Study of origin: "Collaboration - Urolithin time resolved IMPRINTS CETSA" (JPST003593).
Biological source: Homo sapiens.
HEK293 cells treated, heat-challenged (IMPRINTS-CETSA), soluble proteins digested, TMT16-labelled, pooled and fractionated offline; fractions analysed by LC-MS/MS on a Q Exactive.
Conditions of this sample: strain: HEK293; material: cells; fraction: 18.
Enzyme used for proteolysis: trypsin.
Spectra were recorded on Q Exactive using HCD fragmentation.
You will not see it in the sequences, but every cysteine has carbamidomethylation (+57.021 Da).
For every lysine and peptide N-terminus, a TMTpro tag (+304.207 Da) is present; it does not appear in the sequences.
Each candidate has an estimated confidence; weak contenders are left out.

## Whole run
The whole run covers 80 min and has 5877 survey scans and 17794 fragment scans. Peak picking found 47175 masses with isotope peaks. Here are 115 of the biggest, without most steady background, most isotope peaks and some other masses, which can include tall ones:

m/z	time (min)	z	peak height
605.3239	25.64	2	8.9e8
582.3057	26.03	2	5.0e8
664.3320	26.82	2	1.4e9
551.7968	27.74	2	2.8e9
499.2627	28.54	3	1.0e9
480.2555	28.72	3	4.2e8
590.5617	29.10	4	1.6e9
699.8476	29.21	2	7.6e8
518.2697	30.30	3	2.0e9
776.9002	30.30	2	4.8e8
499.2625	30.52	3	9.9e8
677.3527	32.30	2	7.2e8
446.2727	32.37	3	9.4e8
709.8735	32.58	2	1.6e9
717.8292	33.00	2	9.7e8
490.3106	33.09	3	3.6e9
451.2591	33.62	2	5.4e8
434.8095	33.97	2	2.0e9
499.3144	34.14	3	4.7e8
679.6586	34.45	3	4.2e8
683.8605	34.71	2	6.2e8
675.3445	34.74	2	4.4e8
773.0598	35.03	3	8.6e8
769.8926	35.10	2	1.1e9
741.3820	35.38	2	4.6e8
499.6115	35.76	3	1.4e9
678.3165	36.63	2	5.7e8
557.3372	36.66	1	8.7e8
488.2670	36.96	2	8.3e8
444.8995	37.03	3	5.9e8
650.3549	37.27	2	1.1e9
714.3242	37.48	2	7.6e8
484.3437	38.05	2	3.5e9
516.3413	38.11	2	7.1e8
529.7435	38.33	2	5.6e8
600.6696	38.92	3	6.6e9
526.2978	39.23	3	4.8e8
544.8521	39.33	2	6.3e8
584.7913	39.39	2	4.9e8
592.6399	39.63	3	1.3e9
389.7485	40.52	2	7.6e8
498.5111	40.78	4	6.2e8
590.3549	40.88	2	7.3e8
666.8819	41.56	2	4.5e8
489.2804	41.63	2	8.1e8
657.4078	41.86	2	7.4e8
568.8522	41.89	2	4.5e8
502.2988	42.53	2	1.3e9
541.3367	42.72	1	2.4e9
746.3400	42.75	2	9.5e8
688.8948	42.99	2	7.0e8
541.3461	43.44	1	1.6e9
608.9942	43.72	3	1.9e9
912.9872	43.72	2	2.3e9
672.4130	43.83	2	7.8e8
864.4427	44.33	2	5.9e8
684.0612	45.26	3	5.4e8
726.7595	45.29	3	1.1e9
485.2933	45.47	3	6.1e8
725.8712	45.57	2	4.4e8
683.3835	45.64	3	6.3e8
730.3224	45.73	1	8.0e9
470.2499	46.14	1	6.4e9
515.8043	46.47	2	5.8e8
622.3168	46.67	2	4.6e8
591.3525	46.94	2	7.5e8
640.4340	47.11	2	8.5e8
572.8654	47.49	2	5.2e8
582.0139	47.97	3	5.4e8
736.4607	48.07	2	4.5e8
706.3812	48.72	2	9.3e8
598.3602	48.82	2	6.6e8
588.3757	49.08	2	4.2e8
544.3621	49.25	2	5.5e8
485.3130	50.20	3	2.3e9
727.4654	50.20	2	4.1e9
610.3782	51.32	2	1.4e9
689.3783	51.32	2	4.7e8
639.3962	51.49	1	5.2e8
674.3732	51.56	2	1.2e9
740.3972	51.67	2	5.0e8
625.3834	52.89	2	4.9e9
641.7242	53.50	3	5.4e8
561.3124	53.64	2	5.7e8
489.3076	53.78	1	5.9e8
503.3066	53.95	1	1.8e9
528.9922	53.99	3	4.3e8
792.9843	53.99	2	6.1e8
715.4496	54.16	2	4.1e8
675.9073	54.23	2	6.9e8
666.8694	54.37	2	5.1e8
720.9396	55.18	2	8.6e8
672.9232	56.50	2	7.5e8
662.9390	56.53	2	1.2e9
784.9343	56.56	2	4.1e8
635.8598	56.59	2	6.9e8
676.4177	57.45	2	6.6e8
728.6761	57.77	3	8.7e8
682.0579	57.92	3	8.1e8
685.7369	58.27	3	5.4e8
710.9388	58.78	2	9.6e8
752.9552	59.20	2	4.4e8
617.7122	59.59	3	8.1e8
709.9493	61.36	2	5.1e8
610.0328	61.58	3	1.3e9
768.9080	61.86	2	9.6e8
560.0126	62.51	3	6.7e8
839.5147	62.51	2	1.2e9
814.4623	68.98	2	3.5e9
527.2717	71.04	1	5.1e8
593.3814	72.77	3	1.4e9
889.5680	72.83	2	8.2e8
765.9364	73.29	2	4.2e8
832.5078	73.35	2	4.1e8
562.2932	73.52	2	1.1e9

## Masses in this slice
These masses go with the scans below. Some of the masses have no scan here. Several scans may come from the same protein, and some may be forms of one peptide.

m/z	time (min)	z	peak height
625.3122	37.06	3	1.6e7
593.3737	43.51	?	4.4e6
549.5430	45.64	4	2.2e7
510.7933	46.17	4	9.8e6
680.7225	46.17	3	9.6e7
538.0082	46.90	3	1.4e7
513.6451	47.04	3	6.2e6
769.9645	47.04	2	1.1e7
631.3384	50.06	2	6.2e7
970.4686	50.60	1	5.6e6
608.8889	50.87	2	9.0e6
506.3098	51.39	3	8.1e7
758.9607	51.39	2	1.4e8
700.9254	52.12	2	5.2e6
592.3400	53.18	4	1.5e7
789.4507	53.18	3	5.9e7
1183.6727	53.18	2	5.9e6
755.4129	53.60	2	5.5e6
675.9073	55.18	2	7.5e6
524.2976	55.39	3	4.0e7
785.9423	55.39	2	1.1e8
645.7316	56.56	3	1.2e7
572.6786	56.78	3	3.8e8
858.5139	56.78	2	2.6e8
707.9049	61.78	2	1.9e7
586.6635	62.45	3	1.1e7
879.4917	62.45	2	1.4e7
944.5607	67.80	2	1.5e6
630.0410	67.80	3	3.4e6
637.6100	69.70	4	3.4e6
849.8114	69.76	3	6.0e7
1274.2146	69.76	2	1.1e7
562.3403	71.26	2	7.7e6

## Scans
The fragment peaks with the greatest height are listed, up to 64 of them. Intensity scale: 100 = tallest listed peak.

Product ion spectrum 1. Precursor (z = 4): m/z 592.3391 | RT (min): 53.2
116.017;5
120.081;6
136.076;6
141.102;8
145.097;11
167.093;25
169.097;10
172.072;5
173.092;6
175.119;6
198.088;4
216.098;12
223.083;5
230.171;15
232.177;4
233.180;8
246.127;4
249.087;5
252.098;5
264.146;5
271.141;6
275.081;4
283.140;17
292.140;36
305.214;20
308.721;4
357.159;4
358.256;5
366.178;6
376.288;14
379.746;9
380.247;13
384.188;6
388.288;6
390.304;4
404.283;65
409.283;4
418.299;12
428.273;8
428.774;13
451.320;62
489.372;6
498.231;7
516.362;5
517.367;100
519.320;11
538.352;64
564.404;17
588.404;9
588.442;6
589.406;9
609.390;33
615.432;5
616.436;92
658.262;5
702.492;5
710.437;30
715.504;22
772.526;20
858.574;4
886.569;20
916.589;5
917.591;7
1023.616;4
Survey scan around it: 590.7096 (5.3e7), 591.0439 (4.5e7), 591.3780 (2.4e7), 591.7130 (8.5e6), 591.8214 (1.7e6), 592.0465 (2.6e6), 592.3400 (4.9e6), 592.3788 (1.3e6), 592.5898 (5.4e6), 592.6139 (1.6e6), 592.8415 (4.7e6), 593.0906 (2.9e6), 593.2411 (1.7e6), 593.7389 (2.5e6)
Fragment annotation:
141.102  int. PA-CO
145.097  int. TA-CO
169.097  int. PA
172.072  int. GN
173.092  int. TA
198.088  int. NT-H2O
216.098  int. NT
271.141  int. VGN
275.081  int. NC
283.140  int. NPA
305.214  tag ion
376.288  a1
384.188  int. PANT
404.283  b1
451.320  y1
489.372  a2
498.231  int. PANTN
517.367  b2
538.352  y2
588.442  a3
609.390  y3
616.436  b3
658.262  int. PANTNC
710.437  y4
715.504  b4
772.526  b5
858.574  a6
886.569  b6
Candidates:
  VIVVGNPANTNCLTASK | 99%
From: Malate dehydrogenase, cytoplasmic (MDH1, P40925)

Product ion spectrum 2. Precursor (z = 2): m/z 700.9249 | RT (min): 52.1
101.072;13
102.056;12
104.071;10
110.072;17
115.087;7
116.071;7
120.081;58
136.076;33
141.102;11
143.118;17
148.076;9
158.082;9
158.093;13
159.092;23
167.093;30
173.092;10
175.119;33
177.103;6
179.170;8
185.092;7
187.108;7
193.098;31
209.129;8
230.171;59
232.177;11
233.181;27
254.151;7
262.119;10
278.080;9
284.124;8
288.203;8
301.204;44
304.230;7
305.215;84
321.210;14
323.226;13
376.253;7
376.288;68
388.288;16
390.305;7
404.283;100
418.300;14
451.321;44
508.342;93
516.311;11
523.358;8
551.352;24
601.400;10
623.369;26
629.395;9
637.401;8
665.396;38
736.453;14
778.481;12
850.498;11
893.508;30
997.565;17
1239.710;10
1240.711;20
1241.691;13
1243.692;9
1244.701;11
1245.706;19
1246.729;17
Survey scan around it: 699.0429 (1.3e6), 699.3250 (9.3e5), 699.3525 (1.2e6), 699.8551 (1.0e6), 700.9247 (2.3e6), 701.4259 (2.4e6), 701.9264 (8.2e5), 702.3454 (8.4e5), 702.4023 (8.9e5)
Fragment annotation:
120.081  immonium F
262.119  int. FN
305.215  tag ion
376.288  a1
404.283  b1
451.321  y1
508.342  y2
523.358  a2
551.352  b2
623.369  y3
637.401  a3
665.396  b3
736.453  y4
778.481  b4
850.498  y5
893.508  b5
997.565  y6
Candidates:
  VFNLDGK | 99%
From: tRNA (guanine(37)-N(1))-methyltransferase (TRMT5, Q32P41)

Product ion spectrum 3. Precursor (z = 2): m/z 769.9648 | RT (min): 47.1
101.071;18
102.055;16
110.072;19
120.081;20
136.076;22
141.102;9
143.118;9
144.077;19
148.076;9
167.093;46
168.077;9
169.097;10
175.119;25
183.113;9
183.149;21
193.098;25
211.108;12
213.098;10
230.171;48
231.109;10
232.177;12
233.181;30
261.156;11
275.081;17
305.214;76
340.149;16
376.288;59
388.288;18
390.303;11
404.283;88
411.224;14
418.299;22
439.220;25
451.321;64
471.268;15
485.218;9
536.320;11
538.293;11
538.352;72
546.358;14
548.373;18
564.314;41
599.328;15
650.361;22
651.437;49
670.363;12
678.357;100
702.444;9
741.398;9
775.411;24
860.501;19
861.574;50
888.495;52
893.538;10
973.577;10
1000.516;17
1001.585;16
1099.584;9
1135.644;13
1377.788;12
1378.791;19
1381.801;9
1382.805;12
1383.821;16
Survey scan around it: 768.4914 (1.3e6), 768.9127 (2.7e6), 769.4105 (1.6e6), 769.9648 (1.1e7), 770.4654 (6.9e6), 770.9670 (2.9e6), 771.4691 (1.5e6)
Fragment annotation:
275.081  int. CN
305.214  tag ion
376.288  a1
404.283  b1
451.321  y1
485.218  int. CNPI
536.320  a2
538.352  y2
564.314  b2
650.361  a3
651.437  y3
678.357  b3
775.411  b4
860.501  a5
861.574  y5
888.495  b5
1001.585  b6
1135.644  y7
Candidates:
  VCNPIISK | 99%
From: Heat shock-related 70 kDa protein 2 (HSPA2, P54652)

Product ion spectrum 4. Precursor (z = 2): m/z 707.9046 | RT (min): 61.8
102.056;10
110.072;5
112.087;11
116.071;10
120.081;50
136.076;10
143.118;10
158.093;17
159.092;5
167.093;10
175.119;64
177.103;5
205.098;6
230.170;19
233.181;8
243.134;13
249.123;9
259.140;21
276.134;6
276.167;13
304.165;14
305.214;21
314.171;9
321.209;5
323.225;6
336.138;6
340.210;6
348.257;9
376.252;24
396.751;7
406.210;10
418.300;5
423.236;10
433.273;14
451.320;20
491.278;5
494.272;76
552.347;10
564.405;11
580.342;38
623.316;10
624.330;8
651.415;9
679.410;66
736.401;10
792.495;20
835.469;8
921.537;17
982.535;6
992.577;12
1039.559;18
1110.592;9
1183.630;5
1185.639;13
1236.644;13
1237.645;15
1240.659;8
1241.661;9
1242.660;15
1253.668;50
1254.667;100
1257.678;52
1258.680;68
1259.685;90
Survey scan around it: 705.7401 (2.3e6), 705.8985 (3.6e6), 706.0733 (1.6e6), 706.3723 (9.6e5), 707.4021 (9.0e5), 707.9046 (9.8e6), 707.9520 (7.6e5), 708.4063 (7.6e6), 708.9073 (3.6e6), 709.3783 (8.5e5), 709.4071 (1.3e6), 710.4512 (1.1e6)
Fragment annotation:
102.056  immonium E
112.087  immonium R-NH3
120.081  immonium F
158.093  y1-NH3
175.119  y1
177.103  int. GF-CO
205.098  int. GF
243.134  int. IE
249.123  int. FT
259.140  y2-NH3
276.167  y2
304.165  int. GFV
305.214  tag ion
314.171  int. IEA
348.257  a1
376.252  b1
406.210  y3-NH3
423.236  y3
433.273  b2
494.272  y4
552.347  a3
580.342  b3
623.316  y5
651.415  a4
679.410  b4
736.401  y6
792.495  b5
835.469  y7
921.537  b6
982.535  y8
992.577  b7
1039.559  y9
Candidates:
  AGFVIEAFTR | 99%
From: Protein-L-histidine N-pros-methyltransferase (METTL9, Q9H1A3)

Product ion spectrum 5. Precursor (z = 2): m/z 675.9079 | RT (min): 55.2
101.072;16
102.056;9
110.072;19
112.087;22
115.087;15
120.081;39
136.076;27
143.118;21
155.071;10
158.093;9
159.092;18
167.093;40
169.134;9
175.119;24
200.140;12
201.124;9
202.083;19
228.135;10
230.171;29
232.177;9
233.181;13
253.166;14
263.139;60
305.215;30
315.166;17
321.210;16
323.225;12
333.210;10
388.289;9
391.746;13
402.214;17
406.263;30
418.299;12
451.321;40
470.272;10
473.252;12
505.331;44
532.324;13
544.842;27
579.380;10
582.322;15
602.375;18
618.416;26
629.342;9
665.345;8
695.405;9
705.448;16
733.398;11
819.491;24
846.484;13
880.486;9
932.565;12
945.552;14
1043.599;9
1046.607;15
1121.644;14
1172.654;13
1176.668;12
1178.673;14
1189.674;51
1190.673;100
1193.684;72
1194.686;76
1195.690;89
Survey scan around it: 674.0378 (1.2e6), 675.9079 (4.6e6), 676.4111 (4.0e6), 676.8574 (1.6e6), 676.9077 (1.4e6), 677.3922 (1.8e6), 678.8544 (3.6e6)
Fragment annotation:
112.087  immonium R-NH3
120.081  immonium F
263.139  y2
305.215  tag ion
315.166  int. ISN
402.214  y3-NH3
406.263  b1
505.331  b2
532.324  y4
544.842  b7++
618.416  b3
629.342  y5-NH3
705.448  b4
733.398  y6
819.491  b5
846.484  y7
945.552  y8
Candidates:
  TVISNLRPF | 99%
From: Insulin-like growth factor 1 receptor (IGF1R, P08069)

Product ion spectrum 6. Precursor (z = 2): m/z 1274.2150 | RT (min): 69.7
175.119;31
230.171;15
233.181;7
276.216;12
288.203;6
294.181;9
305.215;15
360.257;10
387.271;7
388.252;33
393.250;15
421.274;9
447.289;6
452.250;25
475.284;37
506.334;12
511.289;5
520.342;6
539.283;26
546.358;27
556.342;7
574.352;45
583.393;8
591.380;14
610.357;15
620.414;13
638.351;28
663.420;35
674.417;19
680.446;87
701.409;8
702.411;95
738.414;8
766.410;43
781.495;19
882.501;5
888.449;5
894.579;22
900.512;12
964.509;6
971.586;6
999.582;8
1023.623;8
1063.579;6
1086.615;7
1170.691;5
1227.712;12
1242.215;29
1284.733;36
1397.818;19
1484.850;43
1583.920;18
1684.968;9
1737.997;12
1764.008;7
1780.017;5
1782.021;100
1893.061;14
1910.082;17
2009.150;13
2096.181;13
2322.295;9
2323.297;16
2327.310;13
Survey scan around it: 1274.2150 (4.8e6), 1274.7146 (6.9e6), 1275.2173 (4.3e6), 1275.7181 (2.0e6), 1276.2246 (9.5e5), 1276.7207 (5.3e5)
Fragment annotation:
175.119  y1
288.203  y2
294.181  int. PPV
305.215  tag ion
387.271  y3
393.250  int. PPVV
452.250  b1
475.284  b2-CH4SO
506.334  int. PPVVL
511.289  a2
539.283  b2
574.352  b3-CH4SO
583.393  y5
610.357  a3
638.351  b3
663.420  y6-NH3
680.446  y6
702.411  b4-CH4SO
738.414  a4
766.410  b4
781.495  y7
882.501  y17-H2O++
894.579  y8
900.512  b6-CH4SO
964.509  b6
999.582  b7-CH4SO
1023.623  y9
1063.579  b7
1086.615  b8-CH4SO
1170.691  y10
1227.712  y11
1242.215  p-CH4SO++
1284.733  y12
1397.818  y13
1484.850  y14
1583.920  y15
1684.968  y16
1764.008  y17-H2O
1782.021  y17
1893.061  y18-NH3
1910.082  y18
2009.150  y19
2096.181  y20
Candidates:
  M(+15.99)SVQPTVSLGGFEITPPVVLR | 99%
From: Nucleophosmin (NPM1, P06748)

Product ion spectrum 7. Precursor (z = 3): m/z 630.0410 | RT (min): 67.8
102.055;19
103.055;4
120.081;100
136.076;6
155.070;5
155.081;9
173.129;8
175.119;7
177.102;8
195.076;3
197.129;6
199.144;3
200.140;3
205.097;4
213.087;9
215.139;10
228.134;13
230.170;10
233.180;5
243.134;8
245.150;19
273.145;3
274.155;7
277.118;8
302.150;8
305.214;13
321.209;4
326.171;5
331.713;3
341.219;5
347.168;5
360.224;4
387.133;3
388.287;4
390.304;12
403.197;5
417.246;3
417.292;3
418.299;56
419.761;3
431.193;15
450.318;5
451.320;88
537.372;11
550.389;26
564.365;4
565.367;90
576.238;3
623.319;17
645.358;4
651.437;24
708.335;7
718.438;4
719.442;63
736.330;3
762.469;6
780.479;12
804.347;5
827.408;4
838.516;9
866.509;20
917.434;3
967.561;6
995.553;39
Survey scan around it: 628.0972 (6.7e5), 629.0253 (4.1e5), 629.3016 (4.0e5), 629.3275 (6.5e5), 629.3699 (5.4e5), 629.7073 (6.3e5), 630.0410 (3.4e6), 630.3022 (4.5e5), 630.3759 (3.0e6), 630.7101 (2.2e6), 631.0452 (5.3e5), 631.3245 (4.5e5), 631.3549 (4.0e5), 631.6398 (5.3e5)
Fragment annotation:
102.055  immonium E
120.081  immonium F
155.081  int. PG
177.102  int. GF-CO
205.097  int. GF
215.139  int. EI-CO
243.134  int. EI
277.118  int. FE
302.150  int. FPG
305.214  tag ion
390.304  a1
418.299  b1
431.193  int. PGFE
451.320  y1
537.372  a2
550.389  y2
565.367  b2
651.437  y3
719.442  b4
762.469  y4-H2O
780.479  y4
838.516  a5
866.509  b5
967.561  a6
995.553  b6
Candidates:
  LFPGFEIETVK | 99%
From: Asparagine synthetase [glutamine-hydrolyzing] (ASNS, P08243)

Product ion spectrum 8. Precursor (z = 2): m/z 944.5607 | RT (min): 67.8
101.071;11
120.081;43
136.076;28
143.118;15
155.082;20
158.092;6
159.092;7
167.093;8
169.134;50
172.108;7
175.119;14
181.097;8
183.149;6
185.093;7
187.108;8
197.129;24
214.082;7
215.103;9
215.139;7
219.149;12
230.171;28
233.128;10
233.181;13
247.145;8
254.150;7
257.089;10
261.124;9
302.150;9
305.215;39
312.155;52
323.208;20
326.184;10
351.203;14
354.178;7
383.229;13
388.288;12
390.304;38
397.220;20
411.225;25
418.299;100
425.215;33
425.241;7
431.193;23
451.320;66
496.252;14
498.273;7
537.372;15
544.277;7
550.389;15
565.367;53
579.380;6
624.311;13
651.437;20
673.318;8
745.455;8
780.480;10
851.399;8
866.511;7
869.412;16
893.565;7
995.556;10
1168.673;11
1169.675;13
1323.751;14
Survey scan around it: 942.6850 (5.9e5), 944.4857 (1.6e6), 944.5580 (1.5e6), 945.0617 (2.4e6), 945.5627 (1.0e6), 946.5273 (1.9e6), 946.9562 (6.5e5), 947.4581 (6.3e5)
The same neutral mass as scan 7, at another charge and at about the same time. Recurring here: scan 7's b1, b2, b5, b6, y1, y2, y3 and y4.
Fragment annotation:
120.081  immonium F
302.150  int. FPG
305.215  tag ion
390.304  a1
418.299  b1
431.193  int. PGFE
451.320  y1
537.372  a2
544.277  int. PGFEI
550.389  y2
565.367  b2
651.437  y3
673.318  int. PGFEIE
780.480  y4
866.511  b5
893.565  y5
995.556  b6
1169.675  y7
1323.751  y9
Candidates:
  LFPGFEIETVK | 99%
From: Asparagine synthetase [glutamine-hydrolyzing] (ASNS, P08243)

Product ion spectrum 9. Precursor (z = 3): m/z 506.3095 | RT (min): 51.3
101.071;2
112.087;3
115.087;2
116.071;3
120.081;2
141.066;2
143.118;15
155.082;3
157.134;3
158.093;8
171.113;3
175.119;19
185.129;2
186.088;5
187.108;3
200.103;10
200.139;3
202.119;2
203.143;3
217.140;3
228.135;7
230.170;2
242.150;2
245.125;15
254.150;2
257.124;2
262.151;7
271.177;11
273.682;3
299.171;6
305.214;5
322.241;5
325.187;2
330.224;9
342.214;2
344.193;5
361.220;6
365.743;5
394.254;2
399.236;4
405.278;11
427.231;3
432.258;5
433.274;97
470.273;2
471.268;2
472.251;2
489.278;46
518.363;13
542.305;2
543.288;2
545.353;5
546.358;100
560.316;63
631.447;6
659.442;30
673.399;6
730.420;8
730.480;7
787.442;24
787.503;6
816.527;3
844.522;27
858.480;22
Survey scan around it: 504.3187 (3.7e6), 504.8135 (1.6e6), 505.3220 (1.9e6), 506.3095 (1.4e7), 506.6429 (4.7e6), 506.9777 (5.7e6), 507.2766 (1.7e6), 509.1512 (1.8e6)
Fragment annotation:
101.071  immonium Q
112.087  immonium R-NH3
143.118  int. GI-CO
157.134  int. LA-CO
158.093  y1-NH3
171.113  int. GI
175.119  y1
185.129  int. LA
186.088  int. AGG
187.108  int. VS
200.103  int. AGA
228.135  int. GGI
242.150  int. LAG
245.125  y2-NH3
262.151  y2
299.171  int. LAGG
305.214  tag ion
344.193  y3-NH3
361.220  y3
405.278  a1
432.258  y4
433.274  b1
471.268  y5-H2O
472.251  y5-NH3
489.278  y5
518.363  a2
542.305  y6-H2O
543.288  y6-NH3
546.358  b2
560.316  y6
631.447  a3
659.442  b3
673.399  y7
730.420  y8
730.480  b4
787.442  y9
787.503  b5
816.527  a6
844.522  b6
858.480  y10
Candidates:
  QLLAGGIAGAVSR | 99%
From: Mitochondrial adenyl nucleotide antiporter SLC25A24 (SLC25A24, Q6NUK1)

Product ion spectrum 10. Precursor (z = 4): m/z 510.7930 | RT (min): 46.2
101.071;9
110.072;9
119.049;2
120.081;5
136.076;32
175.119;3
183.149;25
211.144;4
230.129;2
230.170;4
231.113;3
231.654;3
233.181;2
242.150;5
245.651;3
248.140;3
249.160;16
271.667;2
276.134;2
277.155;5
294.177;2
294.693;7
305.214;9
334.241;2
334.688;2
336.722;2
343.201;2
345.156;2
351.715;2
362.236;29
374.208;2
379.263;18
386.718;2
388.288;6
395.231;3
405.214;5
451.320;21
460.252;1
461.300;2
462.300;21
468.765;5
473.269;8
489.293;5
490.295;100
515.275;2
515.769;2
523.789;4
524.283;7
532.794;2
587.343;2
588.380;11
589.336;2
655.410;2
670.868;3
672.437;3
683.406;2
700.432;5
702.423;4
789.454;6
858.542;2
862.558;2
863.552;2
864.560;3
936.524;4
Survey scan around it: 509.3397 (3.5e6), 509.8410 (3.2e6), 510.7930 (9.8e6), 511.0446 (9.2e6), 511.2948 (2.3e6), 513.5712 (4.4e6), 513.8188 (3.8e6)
Fragment annotation:
101.071  immonium Q
110.072  immonium H
120.081  immonium F
136.076  immonium Y
183.149  int. PI-CO
211.144  int. PI
242.150  int. IQ
248.140  int. QF-CO
249.160  int. IY-CO
276.134  int. QF
277.155  int. IY
294.693  y2++
305.214  tag ion
334.241  a1
343.201  y3-NH3++
351.715  y3++
362.236  b1
374.208  int. PIY
386.718  y4-NH3++
395.231  y4++
405.214  int. YIQ
451.320  y1
460.252  y5-NH3++
462.300  a2
468.765  y5++
473.269  b2-NH3
490.295  b2
523.789  y6-H2O++
524.283  y6-NH3++
532.794  y6++
587.343  b3
588.380  y2
589.336  y7++
670.868  y8++
672.437  a4
683.406  b4-NH3
700.432  b4
702.423  y3
789.454  y4
936.524  y5
Candidates:
  GQPIYIQFSNHK | 99%
From: Polypyrimidine tract-binding protein 1 (PTBP1, P26599)

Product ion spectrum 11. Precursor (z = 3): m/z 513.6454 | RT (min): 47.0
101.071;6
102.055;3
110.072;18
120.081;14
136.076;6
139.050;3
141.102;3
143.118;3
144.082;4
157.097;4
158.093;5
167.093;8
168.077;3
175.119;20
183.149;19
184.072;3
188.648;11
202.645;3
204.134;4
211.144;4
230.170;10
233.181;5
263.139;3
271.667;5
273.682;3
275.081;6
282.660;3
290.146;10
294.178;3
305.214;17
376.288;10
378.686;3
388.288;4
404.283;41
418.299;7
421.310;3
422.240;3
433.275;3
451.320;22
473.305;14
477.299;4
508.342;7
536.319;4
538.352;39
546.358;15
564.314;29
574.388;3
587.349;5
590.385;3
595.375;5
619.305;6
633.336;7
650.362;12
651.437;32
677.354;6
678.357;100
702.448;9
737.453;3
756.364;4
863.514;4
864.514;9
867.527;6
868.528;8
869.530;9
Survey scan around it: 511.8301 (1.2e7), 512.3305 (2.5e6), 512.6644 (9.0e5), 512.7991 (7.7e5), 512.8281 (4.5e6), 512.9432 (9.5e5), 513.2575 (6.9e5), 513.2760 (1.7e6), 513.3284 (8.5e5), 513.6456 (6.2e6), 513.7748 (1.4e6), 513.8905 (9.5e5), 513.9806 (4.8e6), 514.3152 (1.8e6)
The same neutral mass as scan 3, at another charge and at about the same time. Recurring here: that scan's b1, b2, b3, y1, y2 and y3.
Fragment annotation:
183.149  int. PI-CO
211.144  int. PI
275.081  int. CN
305.214  tag ion
376.288  a1
404.283  b1
451.320  y1
536.319  a2
538.352  y2
564.314  b2
650.362  a3
651.437  y3
678.357  b3
Candidates:
  VCNPIISK | 99%
From: Heat shock-related 70 kDa protein 2 (HSPA2, P54652)

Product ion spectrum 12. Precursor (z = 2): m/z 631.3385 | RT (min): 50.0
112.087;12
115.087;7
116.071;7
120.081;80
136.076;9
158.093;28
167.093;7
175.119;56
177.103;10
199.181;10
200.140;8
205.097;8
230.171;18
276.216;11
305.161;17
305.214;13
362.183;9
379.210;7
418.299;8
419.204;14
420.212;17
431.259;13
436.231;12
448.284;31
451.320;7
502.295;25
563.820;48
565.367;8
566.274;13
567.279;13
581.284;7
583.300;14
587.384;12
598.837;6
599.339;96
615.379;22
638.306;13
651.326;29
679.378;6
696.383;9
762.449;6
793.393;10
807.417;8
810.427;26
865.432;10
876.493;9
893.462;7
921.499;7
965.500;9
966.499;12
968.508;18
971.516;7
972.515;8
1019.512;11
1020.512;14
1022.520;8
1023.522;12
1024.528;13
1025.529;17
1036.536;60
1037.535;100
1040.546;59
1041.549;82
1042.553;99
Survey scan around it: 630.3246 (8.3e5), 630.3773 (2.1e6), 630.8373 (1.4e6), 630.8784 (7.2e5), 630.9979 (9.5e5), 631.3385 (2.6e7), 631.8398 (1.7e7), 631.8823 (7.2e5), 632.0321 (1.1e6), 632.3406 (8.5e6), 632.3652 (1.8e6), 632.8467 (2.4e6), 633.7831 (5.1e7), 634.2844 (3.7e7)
Fragment annotation:
112.087  immonium R-NH3
120.081  immonium F
158.093  y1-NH3
175.119  y1
305.161  y2-NH3
305.214  tag ion
362.183  y3-NH3
379.210  y3
419.204  y4-NH3
436.231  y4
502.295  b2-CH4SO
566.274  y5-NH3
583.300  y5
599.339  p-CH4SO++
615.379  b3-CH4SO
679.378  b3
696.383  y6
762.449  b4-CH4SO
793.393  y7-NH3
810.427  y7
876.493  b6-CH4SO
Candidates:
  M(+15.99)NIFGGFR | 99%
From: Mitochondrial adenyl nucleotide antiporter SLC25A24 (SLC25A24, Q6NUK1)

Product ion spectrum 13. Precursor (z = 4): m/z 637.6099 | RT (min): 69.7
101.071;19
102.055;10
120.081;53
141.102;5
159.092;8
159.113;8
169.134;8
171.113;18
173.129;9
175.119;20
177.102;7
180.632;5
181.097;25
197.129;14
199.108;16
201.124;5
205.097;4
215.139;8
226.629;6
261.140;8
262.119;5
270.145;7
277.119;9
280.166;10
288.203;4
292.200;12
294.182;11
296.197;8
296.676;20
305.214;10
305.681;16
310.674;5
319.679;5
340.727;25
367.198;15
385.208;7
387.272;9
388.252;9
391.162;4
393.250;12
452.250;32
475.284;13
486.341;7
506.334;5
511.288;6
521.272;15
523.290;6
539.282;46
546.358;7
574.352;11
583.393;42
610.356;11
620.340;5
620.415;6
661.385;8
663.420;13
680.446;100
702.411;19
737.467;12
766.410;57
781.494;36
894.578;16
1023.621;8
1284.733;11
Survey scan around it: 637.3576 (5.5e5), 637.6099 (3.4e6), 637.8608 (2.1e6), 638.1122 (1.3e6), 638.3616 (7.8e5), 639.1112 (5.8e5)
The same neutral mass as scan 6, in a different charge state and at about the same time. Recurring here: scan 6's y2, y3, y5, y6, y7, y8, y9 and y12.
Fragment annotation:
101.071  immonium Q
102.055  immonium E
120.081  immonium F
169.134  int. PV-CO
171.113  int. LG
173.129  int. TV-CO
175.119  y1
177.102  int. GF-CO
181.097  int. PT-H2O
197.129  int. PV
199.108  int. PT
201.124  int. TV
205.097  int. GF
215.139  int. IT
262.119  int. GGF
277.119  int. FE
288.203  y2
292.200  y5++
294.182  int. PPV
296.197  int. PVV
305.214  tag ion
340.727  y6++
385.208  int. PTVS
387.272  y3
391.162  int. GGFE
393.250  int. PPVV
452.250  b1
475.284  b2-CH4SO
486.341  y4
506.334  int. PPVVL
511.288  a2
521.272  b2-H2O
539.282  b2
574.352  b3-CH4SO
583.393  y5
610.356  a3
620.340  b3-H2O
663.420  y6-NH3
680.446  y6
702.411  b4-CH4SO
766.410  b4
781.494  y7
894.578  y8
1023.621  y9
1284.733  y12
Candidates:
  M(+15.99)SVQPTVSLGGFEITPPVVLR | 99%
From: Nucleophosmin (NPM1, P06748)

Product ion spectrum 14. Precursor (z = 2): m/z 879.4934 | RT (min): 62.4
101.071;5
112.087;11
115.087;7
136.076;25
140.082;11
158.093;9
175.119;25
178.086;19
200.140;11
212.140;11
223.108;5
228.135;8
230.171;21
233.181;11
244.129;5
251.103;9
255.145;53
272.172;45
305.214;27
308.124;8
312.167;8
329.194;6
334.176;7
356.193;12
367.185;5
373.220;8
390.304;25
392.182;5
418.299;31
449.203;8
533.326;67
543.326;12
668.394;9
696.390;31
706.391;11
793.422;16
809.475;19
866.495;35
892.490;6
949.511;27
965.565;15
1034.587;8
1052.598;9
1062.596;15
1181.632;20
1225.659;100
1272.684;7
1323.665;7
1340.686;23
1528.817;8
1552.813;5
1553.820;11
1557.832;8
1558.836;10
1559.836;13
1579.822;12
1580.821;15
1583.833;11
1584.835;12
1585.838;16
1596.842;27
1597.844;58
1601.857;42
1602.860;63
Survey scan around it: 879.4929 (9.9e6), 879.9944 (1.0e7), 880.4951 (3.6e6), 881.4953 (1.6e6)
Fragment annotation:
112.087  immonium R-NH3
136.076  immonium Y
158.093  y1-NH3
175.119  y1
223.108  int. SY-CO
244.129  int. GVS
251.103  int. SY
255.145  y2-NH3
272.172  y2
305.214  tag ion
308.124  int. SYG
334.176  int. YLG
356.193  y3-NH3
373.220  y3
390.304  a1
392.182  int. DYL
418.299  b1
449.203  int. DYLG
533.326  b2
543.326  y5
668.394  a3
696.390  b3
706.391  y6
793.422  y7
809.475  b4
866.495  b5
892.490  y8
949.511  y9
965.565  b6
1034.587  b7-H2O
1052.598  b7
1062.596  y10
1225.659  y11
1272.684  b9
1323.665  y12-NH3
1340.686  y12
Candidates:
  LDYLGVSYGLTPR | 99%
From: RNA cytidine acetyltransferase (NAT10, Q9H0A0)

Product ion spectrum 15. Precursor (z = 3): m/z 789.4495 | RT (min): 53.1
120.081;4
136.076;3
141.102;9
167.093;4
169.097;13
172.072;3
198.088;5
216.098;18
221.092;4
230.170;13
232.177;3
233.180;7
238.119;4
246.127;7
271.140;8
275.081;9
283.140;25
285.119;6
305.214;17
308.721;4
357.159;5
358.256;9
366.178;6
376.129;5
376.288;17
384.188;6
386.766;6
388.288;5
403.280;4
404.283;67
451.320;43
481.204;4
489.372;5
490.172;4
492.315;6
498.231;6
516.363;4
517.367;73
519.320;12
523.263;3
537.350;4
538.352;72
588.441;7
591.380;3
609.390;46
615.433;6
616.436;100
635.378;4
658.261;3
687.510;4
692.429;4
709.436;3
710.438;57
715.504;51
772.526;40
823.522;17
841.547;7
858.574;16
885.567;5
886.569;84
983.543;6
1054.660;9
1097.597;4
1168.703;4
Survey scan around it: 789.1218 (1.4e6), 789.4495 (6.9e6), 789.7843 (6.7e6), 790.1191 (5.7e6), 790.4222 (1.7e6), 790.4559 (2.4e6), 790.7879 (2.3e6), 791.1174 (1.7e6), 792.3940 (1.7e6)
The same neutral mass as scan 1, in a different charge state and at about the same time. Recurring here: that scan's b3, b4, b5, b6, y1, y2, y3 and y4.
Fragment annotation:
141.102  int. PA-CO
169.097  int. PA
172.072  int. GN
198.088  int. NT-H2O
216.098  int. NT
271.140  int. VGN
275.081  int. NC
283.140  int. NPA
305.214  tag ion
376.129  int. TNC
376.288  a1
384.188  int. PANT
404.283  b1
451.320  y1
489.372  a2
490.172  int. NTNC
498.231  int. PANTN
517.367  b2
538.352  y2
588.441  a3
591.380  y3-H2O
609.390  y3
616.436  b3
658.261  int. PANTNC
687.510  a4
692.429  y4-H2O
710.438  y4
715.504  b4
772.526  b5
823.522  y5
858.574  a6
886.569  b6
1054.660  b8
1097.597  y7
1168.703  b9
Candidates:
  VIVVGNPANTNCLTASK | 99%
From: Malate dehydrogenase, cytoplasmic (MDH1, P40925)

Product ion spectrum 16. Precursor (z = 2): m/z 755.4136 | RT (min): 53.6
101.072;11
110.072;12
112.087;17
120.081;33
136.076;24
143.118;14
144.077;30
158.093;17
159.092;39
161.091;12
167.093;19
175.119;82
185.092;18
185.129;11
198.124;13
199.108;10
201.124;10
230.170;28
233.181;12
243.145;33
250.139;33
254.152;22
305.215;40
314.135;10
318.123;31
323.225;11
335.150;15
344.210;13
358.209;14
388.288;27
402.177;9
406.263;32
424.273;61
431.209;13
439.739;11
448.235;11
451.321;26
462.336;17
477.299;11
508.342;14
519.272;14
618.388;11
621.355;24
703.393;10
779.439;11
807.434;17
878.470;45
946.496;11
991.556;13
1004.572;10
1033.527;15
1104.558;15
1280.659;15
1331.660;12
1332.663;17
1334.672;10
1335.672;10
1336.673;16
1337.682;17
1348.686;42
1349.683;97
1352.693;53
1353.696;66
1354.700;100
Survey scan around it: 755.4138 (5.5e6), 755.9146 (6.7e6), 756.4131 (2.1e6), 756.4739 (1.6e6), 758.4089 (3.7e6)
Fragment annotation:
112.087  immonium R-NH3
158.093  y1-NH3
159.092  immonium W
175.119  y1
305.215  tag ion
318.123  y2-NH3
335.150  y2
402.177  int. ASGW
406.263  b1
431.209  y3-NH3
448.235  y3
477.299  b2
519.272  y4
621.355  b4
703.393  y6
779.439  a5
807.434  b5
878.470  b6
946.496  y8
991.556  b7
1033.527  y9
1104.558  y10
Candidates:
  TASGWALALCR | 99%
From: Aladin (AAAS, Q9NRG9)

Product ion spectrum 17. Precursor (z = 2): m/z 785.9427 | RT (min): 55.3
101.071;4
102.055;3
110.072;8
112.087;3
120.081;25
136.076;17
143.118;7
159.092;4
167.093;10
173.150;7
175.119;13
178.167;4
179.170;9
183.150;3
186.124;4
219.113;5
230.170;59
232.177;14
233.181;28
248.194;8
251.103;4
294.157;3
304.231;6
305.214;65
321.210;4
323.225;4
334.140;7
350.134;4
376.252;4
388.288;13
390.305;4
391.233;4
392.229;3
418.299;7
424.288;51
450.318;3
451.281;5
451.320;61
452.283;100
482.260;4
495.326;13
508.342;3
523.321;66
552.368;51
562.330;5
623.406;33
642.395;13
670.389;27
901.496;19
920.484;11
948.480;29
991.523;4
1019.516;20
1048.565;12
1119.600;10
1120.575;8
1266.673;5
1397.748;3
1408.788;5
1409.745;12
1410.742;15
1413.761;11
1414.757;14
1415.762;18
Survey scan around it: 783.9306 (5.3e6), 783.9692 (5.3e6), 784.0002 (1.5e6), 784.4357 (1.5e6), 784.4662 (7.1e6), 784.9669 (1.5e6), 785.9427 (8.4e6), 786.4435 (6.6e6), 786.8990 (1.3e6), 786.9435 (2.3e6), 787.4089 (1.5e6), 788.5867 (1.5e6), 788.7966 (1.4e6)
Fragment annotation:
120.081  immonium F
136.076  immonium Y
219.113  int. AF
305.214  tag ion
334.140  int. AFD
350.134  int. DYA
424.288  a1
451.320  y1
452.283  b1
495.326  a2
523.321  b2
552.368  y2
623.406  y3
642.395  a3
670.389  b3
901.496  y5
920.484  a5
948.480  b5
991.523  a6
1019.516  b6
1048.565  y6
1119.600  y7
1120.575  b7
Candidates:
  FAFDYATK | 99%
From: Isocitrate dehydrogenase [NAD] subunit beta, mitochondrial (IDH3B, O43837)

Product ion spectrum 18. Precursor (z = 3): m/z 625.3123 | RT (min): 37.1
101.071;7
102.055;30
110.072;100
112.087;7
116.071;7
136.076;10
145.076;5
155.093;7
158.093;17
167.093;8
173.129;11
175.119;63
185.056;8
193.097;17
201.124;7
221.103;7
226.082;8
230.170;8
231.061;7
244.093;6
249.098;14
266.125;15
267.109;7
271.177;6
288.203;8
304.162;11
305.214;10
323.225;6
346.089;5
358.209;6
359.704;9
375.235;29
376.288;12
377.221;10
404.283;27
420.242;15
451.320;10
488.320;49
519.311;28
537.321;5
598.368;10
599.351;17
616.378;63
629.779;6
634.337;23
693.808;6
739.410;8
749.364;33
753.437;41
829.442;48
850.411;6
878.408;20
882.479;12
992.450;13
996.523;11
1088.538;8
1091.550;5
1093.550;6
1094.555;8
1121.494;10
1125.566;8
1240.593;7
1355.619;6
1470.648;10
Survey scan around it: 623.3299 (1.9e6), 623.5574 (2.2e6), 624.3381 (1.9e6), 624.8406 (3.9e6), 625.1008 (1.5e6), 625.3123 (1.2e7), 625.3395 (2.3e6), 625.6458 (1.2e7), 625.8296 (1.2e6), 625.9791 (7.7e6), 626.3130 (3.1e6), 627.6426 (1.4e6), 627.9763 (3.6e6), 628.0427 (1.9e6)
Fragment annotation:
101.071  immonium Q
102.055  immonium E
110.072  immonium H
112.087  immonium R-NH3
158.093  y1-NH3
173.129  int. LS-CO
175.119  y1
201.124  int. LS
226.082  int. EN-H2O
231.061  int. DN(+0.98)
244.093  int. EN
249.098  int. EH-H2O
266.125  int. HQ
267.109  int. EH
271.177  y2-NH3
288.203  y2
305.214  tag ion
346.089  int. DN(+0.98)D
358.209  y3-NH3
375.235  y3
376.288  a1
377.221  y6++
404.283  b1
488.320  y4
519.311  b2
598.368  y5-H2O
599.351  y5-NH3
616.378  y5
629.779  b8++
634.337  b3
693.808  b9++
749.364  b4
753.437  y6
850.411  b12++
878.408  b5
882.479  y7
992.450  b6
996.523  y8
1121.494  b7
1125.566  y9
1240.593  y10
1355.619  y11
1470.648  y12
Candidates:
  VDN(+0.98)DENEHQLSLR | 99%
From: Nucleophosmin (NPM1, P06748)

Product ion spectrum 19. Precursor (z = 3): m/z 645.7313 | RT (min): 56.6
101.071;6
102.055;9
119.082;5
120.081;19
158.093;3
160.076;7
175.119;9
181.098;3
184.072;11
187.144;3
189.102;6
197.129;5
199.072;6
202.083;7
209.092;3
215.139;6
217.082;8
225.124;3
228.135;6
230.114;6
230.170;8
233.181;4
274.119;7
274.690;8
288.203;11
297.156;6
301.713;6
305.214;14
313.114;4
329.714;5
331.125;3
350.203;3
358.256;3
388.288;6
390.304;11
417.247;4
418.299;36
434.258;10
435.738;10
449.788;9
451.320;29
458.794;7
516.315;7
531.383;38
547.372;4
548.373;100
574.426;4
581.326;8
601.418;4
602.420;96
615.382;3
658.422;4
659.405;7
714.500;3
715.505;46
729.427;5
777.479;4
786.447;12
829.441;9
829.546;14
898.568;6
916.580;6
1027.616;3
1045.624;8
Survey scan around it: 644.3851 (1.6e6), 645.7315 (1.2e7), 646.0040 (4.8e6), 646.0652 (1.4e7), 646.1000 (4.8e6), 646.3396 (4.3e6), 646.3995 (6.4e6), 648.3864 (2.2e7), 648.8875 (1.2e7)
Fragment annotation:
101.071  immonium Q
102.055  immonium E
184.072  int. NS-H2O
187.144  int. LT-CO
197.129  int. LT-H2O
199.072  int. SE-H2O
202.083  int. NS
215.139  int. LT
217.082  int. SE
228.135  int. IN
230.114  int. TQ
274.690  y2++
305.214  tag ion
313.114  int. NSE-H2O
331.125  int. NSE
390.304  a1
418.299  b1
451.320  y1
531.383  b2
548.373  y2
574.426  a3
602.420  b3
658.422  y3-H2O
659.405  y3-NH3
715.505  b4
777.479  y4
829.546  b5
898.568  b6-H2O
916.580  b6
1027.616  b7-H2O
1045.624  b7
Candidates:
  IIAINSELTQPK | 99%
From: Fatty acyl-CoA reductase 1 (FAR1, Q8WVX9)

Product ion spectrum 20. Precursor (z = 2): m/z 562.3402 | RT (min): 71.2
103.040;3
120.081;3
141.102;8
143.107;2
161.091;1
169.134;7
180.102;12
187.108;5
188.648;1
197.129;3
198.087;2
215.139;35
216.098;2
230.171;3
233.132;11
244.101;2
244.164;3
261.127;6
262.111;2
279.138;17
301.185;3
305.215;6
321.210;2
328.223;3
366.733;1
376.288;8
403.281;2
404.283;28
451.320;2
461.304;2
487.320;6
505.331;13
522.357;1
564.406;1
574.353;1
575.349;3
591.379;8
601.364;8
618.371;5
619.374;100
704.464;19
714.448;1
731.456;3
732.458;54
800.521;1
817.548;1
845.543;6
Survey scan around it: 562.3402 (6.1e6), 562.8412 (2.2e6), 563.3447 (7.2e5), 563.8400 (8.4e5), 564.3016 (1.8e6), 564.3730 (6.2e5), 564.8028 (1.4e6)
Fragment annotation:
198.087  int. TN-H2O
215.139  y2-CH4SO
216.098  int. TN
261.127  y2-H2O
279.138  y2
305.215  tag ion
328.223  y3-CH4SO
376.288  a1
404.283  b1
487.320  b2-H2O
505.331  b2
591.379  a3
601.364  b3-H2O
619.374  b3
704.464  a4
714.448  b4-H2O
732.458  b4
817.548  a5
845.543  b5
Candidates:
  VTNLLM(+15.99)L | 95%
From: Polypyrimidine tract-binding protein 1 (PTBP1, P26599) (or a close relative)

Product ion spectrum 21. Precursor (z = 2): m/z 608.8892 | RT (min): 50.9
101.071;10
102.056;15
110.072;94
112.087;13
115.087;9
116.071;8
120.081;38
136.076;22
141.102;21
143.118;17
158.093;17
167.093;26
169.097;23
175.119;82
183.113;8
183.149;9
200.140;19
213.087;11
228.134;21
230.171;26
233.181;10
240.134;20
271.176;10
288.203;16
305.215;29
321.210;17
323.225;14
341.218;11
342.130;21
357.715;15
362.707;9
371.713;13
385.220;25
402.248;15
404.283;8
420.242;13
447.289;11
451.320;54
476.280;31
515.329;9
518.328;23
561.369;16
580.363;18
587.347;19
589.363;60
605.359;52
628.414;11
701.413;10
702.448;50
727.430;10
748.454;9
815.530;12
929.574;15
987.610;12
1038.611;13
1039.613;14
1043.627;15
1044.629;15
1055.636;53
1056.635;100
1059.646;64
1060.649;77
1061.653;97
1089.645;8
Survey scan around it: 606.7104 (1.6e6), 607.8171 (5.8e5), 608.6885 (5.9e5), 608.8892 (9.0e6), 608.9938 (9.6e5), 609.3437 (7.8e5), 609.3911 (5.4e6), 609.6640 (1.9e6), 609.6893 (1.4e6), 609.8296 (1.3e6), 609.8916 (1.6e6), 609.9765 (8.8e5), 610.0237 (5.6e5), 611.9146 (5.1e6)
Fragment annotation:
112.087  immonium R-NH3
158.093  y1-NH3
175.119  y1
271.176  y2-NH3
288.203  y2
305.215  tag ion
341.218  int. NLL
385.220  y3-NH3
402.248  y3
476.280  b2
515.329  y4
561.369  a3
589.363  b3
628.414  y5
702.448  b4
815.530  b5
929.574  b6
Candidates:
  GNLLINIR | 99%
From: Insulin-like growth factor 1 receptor (IGF1R, P08069)

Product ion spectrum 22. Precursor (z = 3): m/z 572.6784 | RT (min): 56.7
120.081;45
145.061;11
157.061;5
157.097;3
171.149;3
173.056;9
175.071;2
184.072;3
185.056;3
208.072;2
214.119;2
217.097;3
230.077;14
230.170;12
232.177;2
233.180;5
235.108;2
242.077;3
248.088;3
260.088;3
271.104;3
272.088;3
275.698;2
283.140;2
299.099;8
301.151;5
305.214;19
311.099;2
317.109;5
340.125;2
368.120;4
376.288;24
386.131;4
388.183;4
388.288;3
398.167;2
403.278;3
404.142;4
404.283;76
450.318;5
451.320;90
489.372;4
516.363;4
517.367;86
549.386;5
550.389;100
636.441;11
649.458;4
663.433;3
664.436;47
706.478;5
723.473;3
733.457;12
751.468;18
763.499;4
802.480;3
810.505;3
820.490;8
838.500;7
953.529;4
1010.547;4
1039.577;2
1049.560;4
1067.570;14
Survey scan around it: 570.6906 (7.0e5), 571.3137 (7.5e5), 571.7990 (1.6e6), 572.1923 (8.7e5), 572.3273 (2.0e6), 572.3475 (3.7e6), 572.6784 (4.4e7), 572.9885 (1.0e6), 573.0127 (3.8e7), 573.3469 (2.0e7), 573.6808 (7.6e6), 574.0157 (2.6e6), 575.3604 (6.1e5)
Fragment annotation:
120.081  immonium F
145.061  int. N(+0.98)G-CO
157.061  int. SS-H2O
157.097  int. GV
173.056  int. N(+0.98)G
175.071  int. SS
214.119  int. GGV
217.097  int. FS-H2O
230.077  int. N(+0.98)GG
235.108  int. FS
242.077  int. SN(+0.98)G-H2O
260.088  int. SN(+0.98)G
275.698  y2++
305.214  tag ion
317.109  int. SN(+0.98)GG
376.288  a1
404.283  b1
451.320  y1
489.372  a2
517.367  b2
550.389  y2
636.441  a3
649.458  y3
664.436  b3
706.478  y4
723.473  a4
733.457  b4-H2O
751.468  b4
763.499  y5
810.505  a5
820.490  b5-H2O
838.500  b5
953.529  b6
1010.547  b7
1039.577  a8
1049.560  b8-H2O
1067.570  b8
Candidates:
  VLFSSN(+0.98)GGVVK | 99%
From: Polypyrimidine tract-binding protein 1 (PTBP1, P26599)

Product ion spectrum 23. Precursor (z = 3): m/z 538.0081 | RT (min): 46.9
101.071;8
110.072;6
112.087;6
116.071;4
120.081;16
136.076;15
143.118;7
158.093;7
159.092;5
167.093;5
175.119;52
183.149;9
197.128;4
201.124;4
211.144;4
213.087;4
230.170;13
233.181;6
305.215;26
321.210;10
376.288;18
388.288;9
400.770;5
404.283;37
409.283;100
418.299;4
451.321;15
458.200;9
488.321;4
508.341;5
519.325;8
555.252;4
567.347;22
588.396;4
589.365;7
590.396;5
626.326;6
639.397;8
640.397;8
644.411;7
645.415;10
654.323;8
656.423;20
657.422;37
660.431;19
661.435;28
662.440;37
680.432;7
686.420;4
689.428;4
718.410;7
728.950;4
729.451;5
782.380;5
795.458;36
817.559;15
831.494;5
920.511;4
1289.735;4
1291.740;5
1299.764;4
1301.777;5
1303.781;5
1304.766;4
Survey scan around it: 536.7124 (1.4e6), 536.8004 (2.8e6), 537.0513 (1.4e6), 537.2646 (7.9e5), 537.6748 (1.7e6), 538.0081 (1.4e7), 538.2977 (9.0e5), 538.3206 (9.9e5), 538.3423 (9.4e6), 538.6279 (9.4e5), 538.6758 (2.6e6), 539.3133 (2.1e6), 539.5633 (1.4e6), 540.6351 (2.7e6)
Fragment annotation:
112.087  immonium R-NH3
136.076  immonium Y
158.093  y1-NH3
175.119  y1
183.149  int. PL-CO
211.144  int. PL
213.087  int. DP
305.215  tag ion
376.288  a1
400.770  y4-NH3++
404.283  b1
409.283  y4++
567.347  b2
590.396  y2-NH3
680.432  b3
795.458  b4
817.559  y4
Candidates:
  VYIDPLKR | 95%
From: Procollagen-lysine,2-oxoglutarate 5-dioxygenase 2 (PLOD2, O00469)

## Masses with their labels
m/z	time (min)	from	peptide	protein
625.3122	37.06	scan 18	VDN(+0.98)DENEHQLSLR	NPM1
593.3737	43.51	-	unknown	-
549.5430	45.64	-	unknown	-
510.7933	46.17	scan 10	GQPIYIQFSNHK	PTBP1
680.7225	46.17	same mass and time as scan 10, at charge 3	GQPIYIQFSNHK	PTBP1
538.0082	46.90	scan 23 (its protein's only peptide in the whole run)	VYIDPLKR	PLOD2 (rests on one peptide)
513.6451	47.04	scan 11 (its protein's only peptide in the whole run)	VCNPIISK	HSPA2 (rests on one peptide)
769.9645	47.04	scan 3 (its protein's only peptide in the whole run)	VCNPIISK	HSPA2 (rests on one peptide)
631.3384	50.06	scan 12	M(+15.99)NIFGGFR	SLC25A24
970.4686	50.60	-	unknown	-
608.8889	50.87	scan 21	GNLLINIR	IGF1R
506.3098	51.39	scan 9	QLLAGGIAGAVSR	SLC25A24
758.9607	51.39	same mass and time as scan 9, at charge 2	QLLAGGIAGAVSR	SLC25A24
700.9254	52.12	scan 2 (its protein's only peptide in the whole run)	VFNLDGK	TRMT5 (rests on one peptide)
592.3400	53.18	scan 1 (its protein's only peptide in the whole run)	VIVVGNPANTNCLTASK	MDH1 (rests on one peptide)
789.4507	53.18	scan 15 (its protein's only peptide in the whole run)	VIVVGNPANTNCLTASK	MDH1 (rests on one peptide)
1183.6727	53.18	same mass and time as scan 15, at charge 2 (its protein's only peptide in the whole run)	VIVVGNPANTNCLTASK	MDH1 (rests on one peptide)
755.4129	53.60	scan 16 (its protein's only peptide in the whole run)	TASGWALALCR	AAAS (rests on one peptide)
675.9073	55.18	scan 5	TVISNLRPF	IGF1R
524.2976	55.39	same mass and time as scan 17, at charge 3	FAFDYATK	IDH3B
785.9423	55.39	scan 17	FAFDYATK	IDH3B
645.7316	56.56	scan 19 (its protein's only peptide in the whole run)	IIAINSELTQPK	FAR1 (rests on one peptide)
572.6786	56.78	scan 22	VLFSSN(+0.98)GGVVK	PTBP1
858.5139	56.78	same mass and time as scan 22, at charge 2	VLFSSN(+0.98)GGVVK	PTBP1
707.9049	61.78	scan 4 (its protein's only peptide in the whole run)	AGFVIEAFTR	METTL9 (rests on one peptide)
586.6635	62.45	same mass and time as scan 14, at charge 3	LDYLGVSYGLTPR	NAT10
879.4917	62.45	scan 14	LDYLGVSYGLTPR	NAT10
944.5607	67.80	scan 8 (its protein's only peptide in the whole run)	LFPGFEIETVK	ASNS (rests on one peptide)
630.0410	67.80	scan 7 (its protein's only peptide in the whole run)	LFPGFEIETVK	ASNS (rests on one peptide)
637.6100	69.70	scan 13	M(+15.99)SVQPTVSLGGFEITPPVVLR	NPM1
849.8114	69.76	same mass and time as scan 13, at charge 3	M(+15.99)SVQPTVSLGGFEITPPVVLR	NPM1
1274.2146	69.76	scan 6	M(+15.99)SVQPTVSLGGFEITPPVVLR	NPM1
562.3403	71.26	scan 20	VTNLLM(+15.99)L	PTBP1 (or a close relative)

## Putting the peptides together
- Scans 5 and 21: 2 peptides of Insulin-like growth factor 1 receptor (IGF1R, P08069). These scans cover residues 358-365 and 788-796 of its 1367 residues.
- Scans 6, 13 and 18: 2 peptides of Nucleophosmin (NPM1, P06748). These scans cover residues 33-45 and 81-101 of its 294 residues.
- Scans 9 and 12: 2 peptides of Mitochondrial adenyl nucleotide antiporter SLC25A24 (SLC25A24, Q6NUK1). These scans cover residues 197-209 and 232-239 of its 477 residues.
- Scans 10, 20 and 22: 3 peptides of Polypyrimidine tract-binding protein 1 (PTBP1, P26599). These scans cover residues 85-91, 123-134 and 498-508 of its 557 residues. 1 of the peptides could also come from a close relative.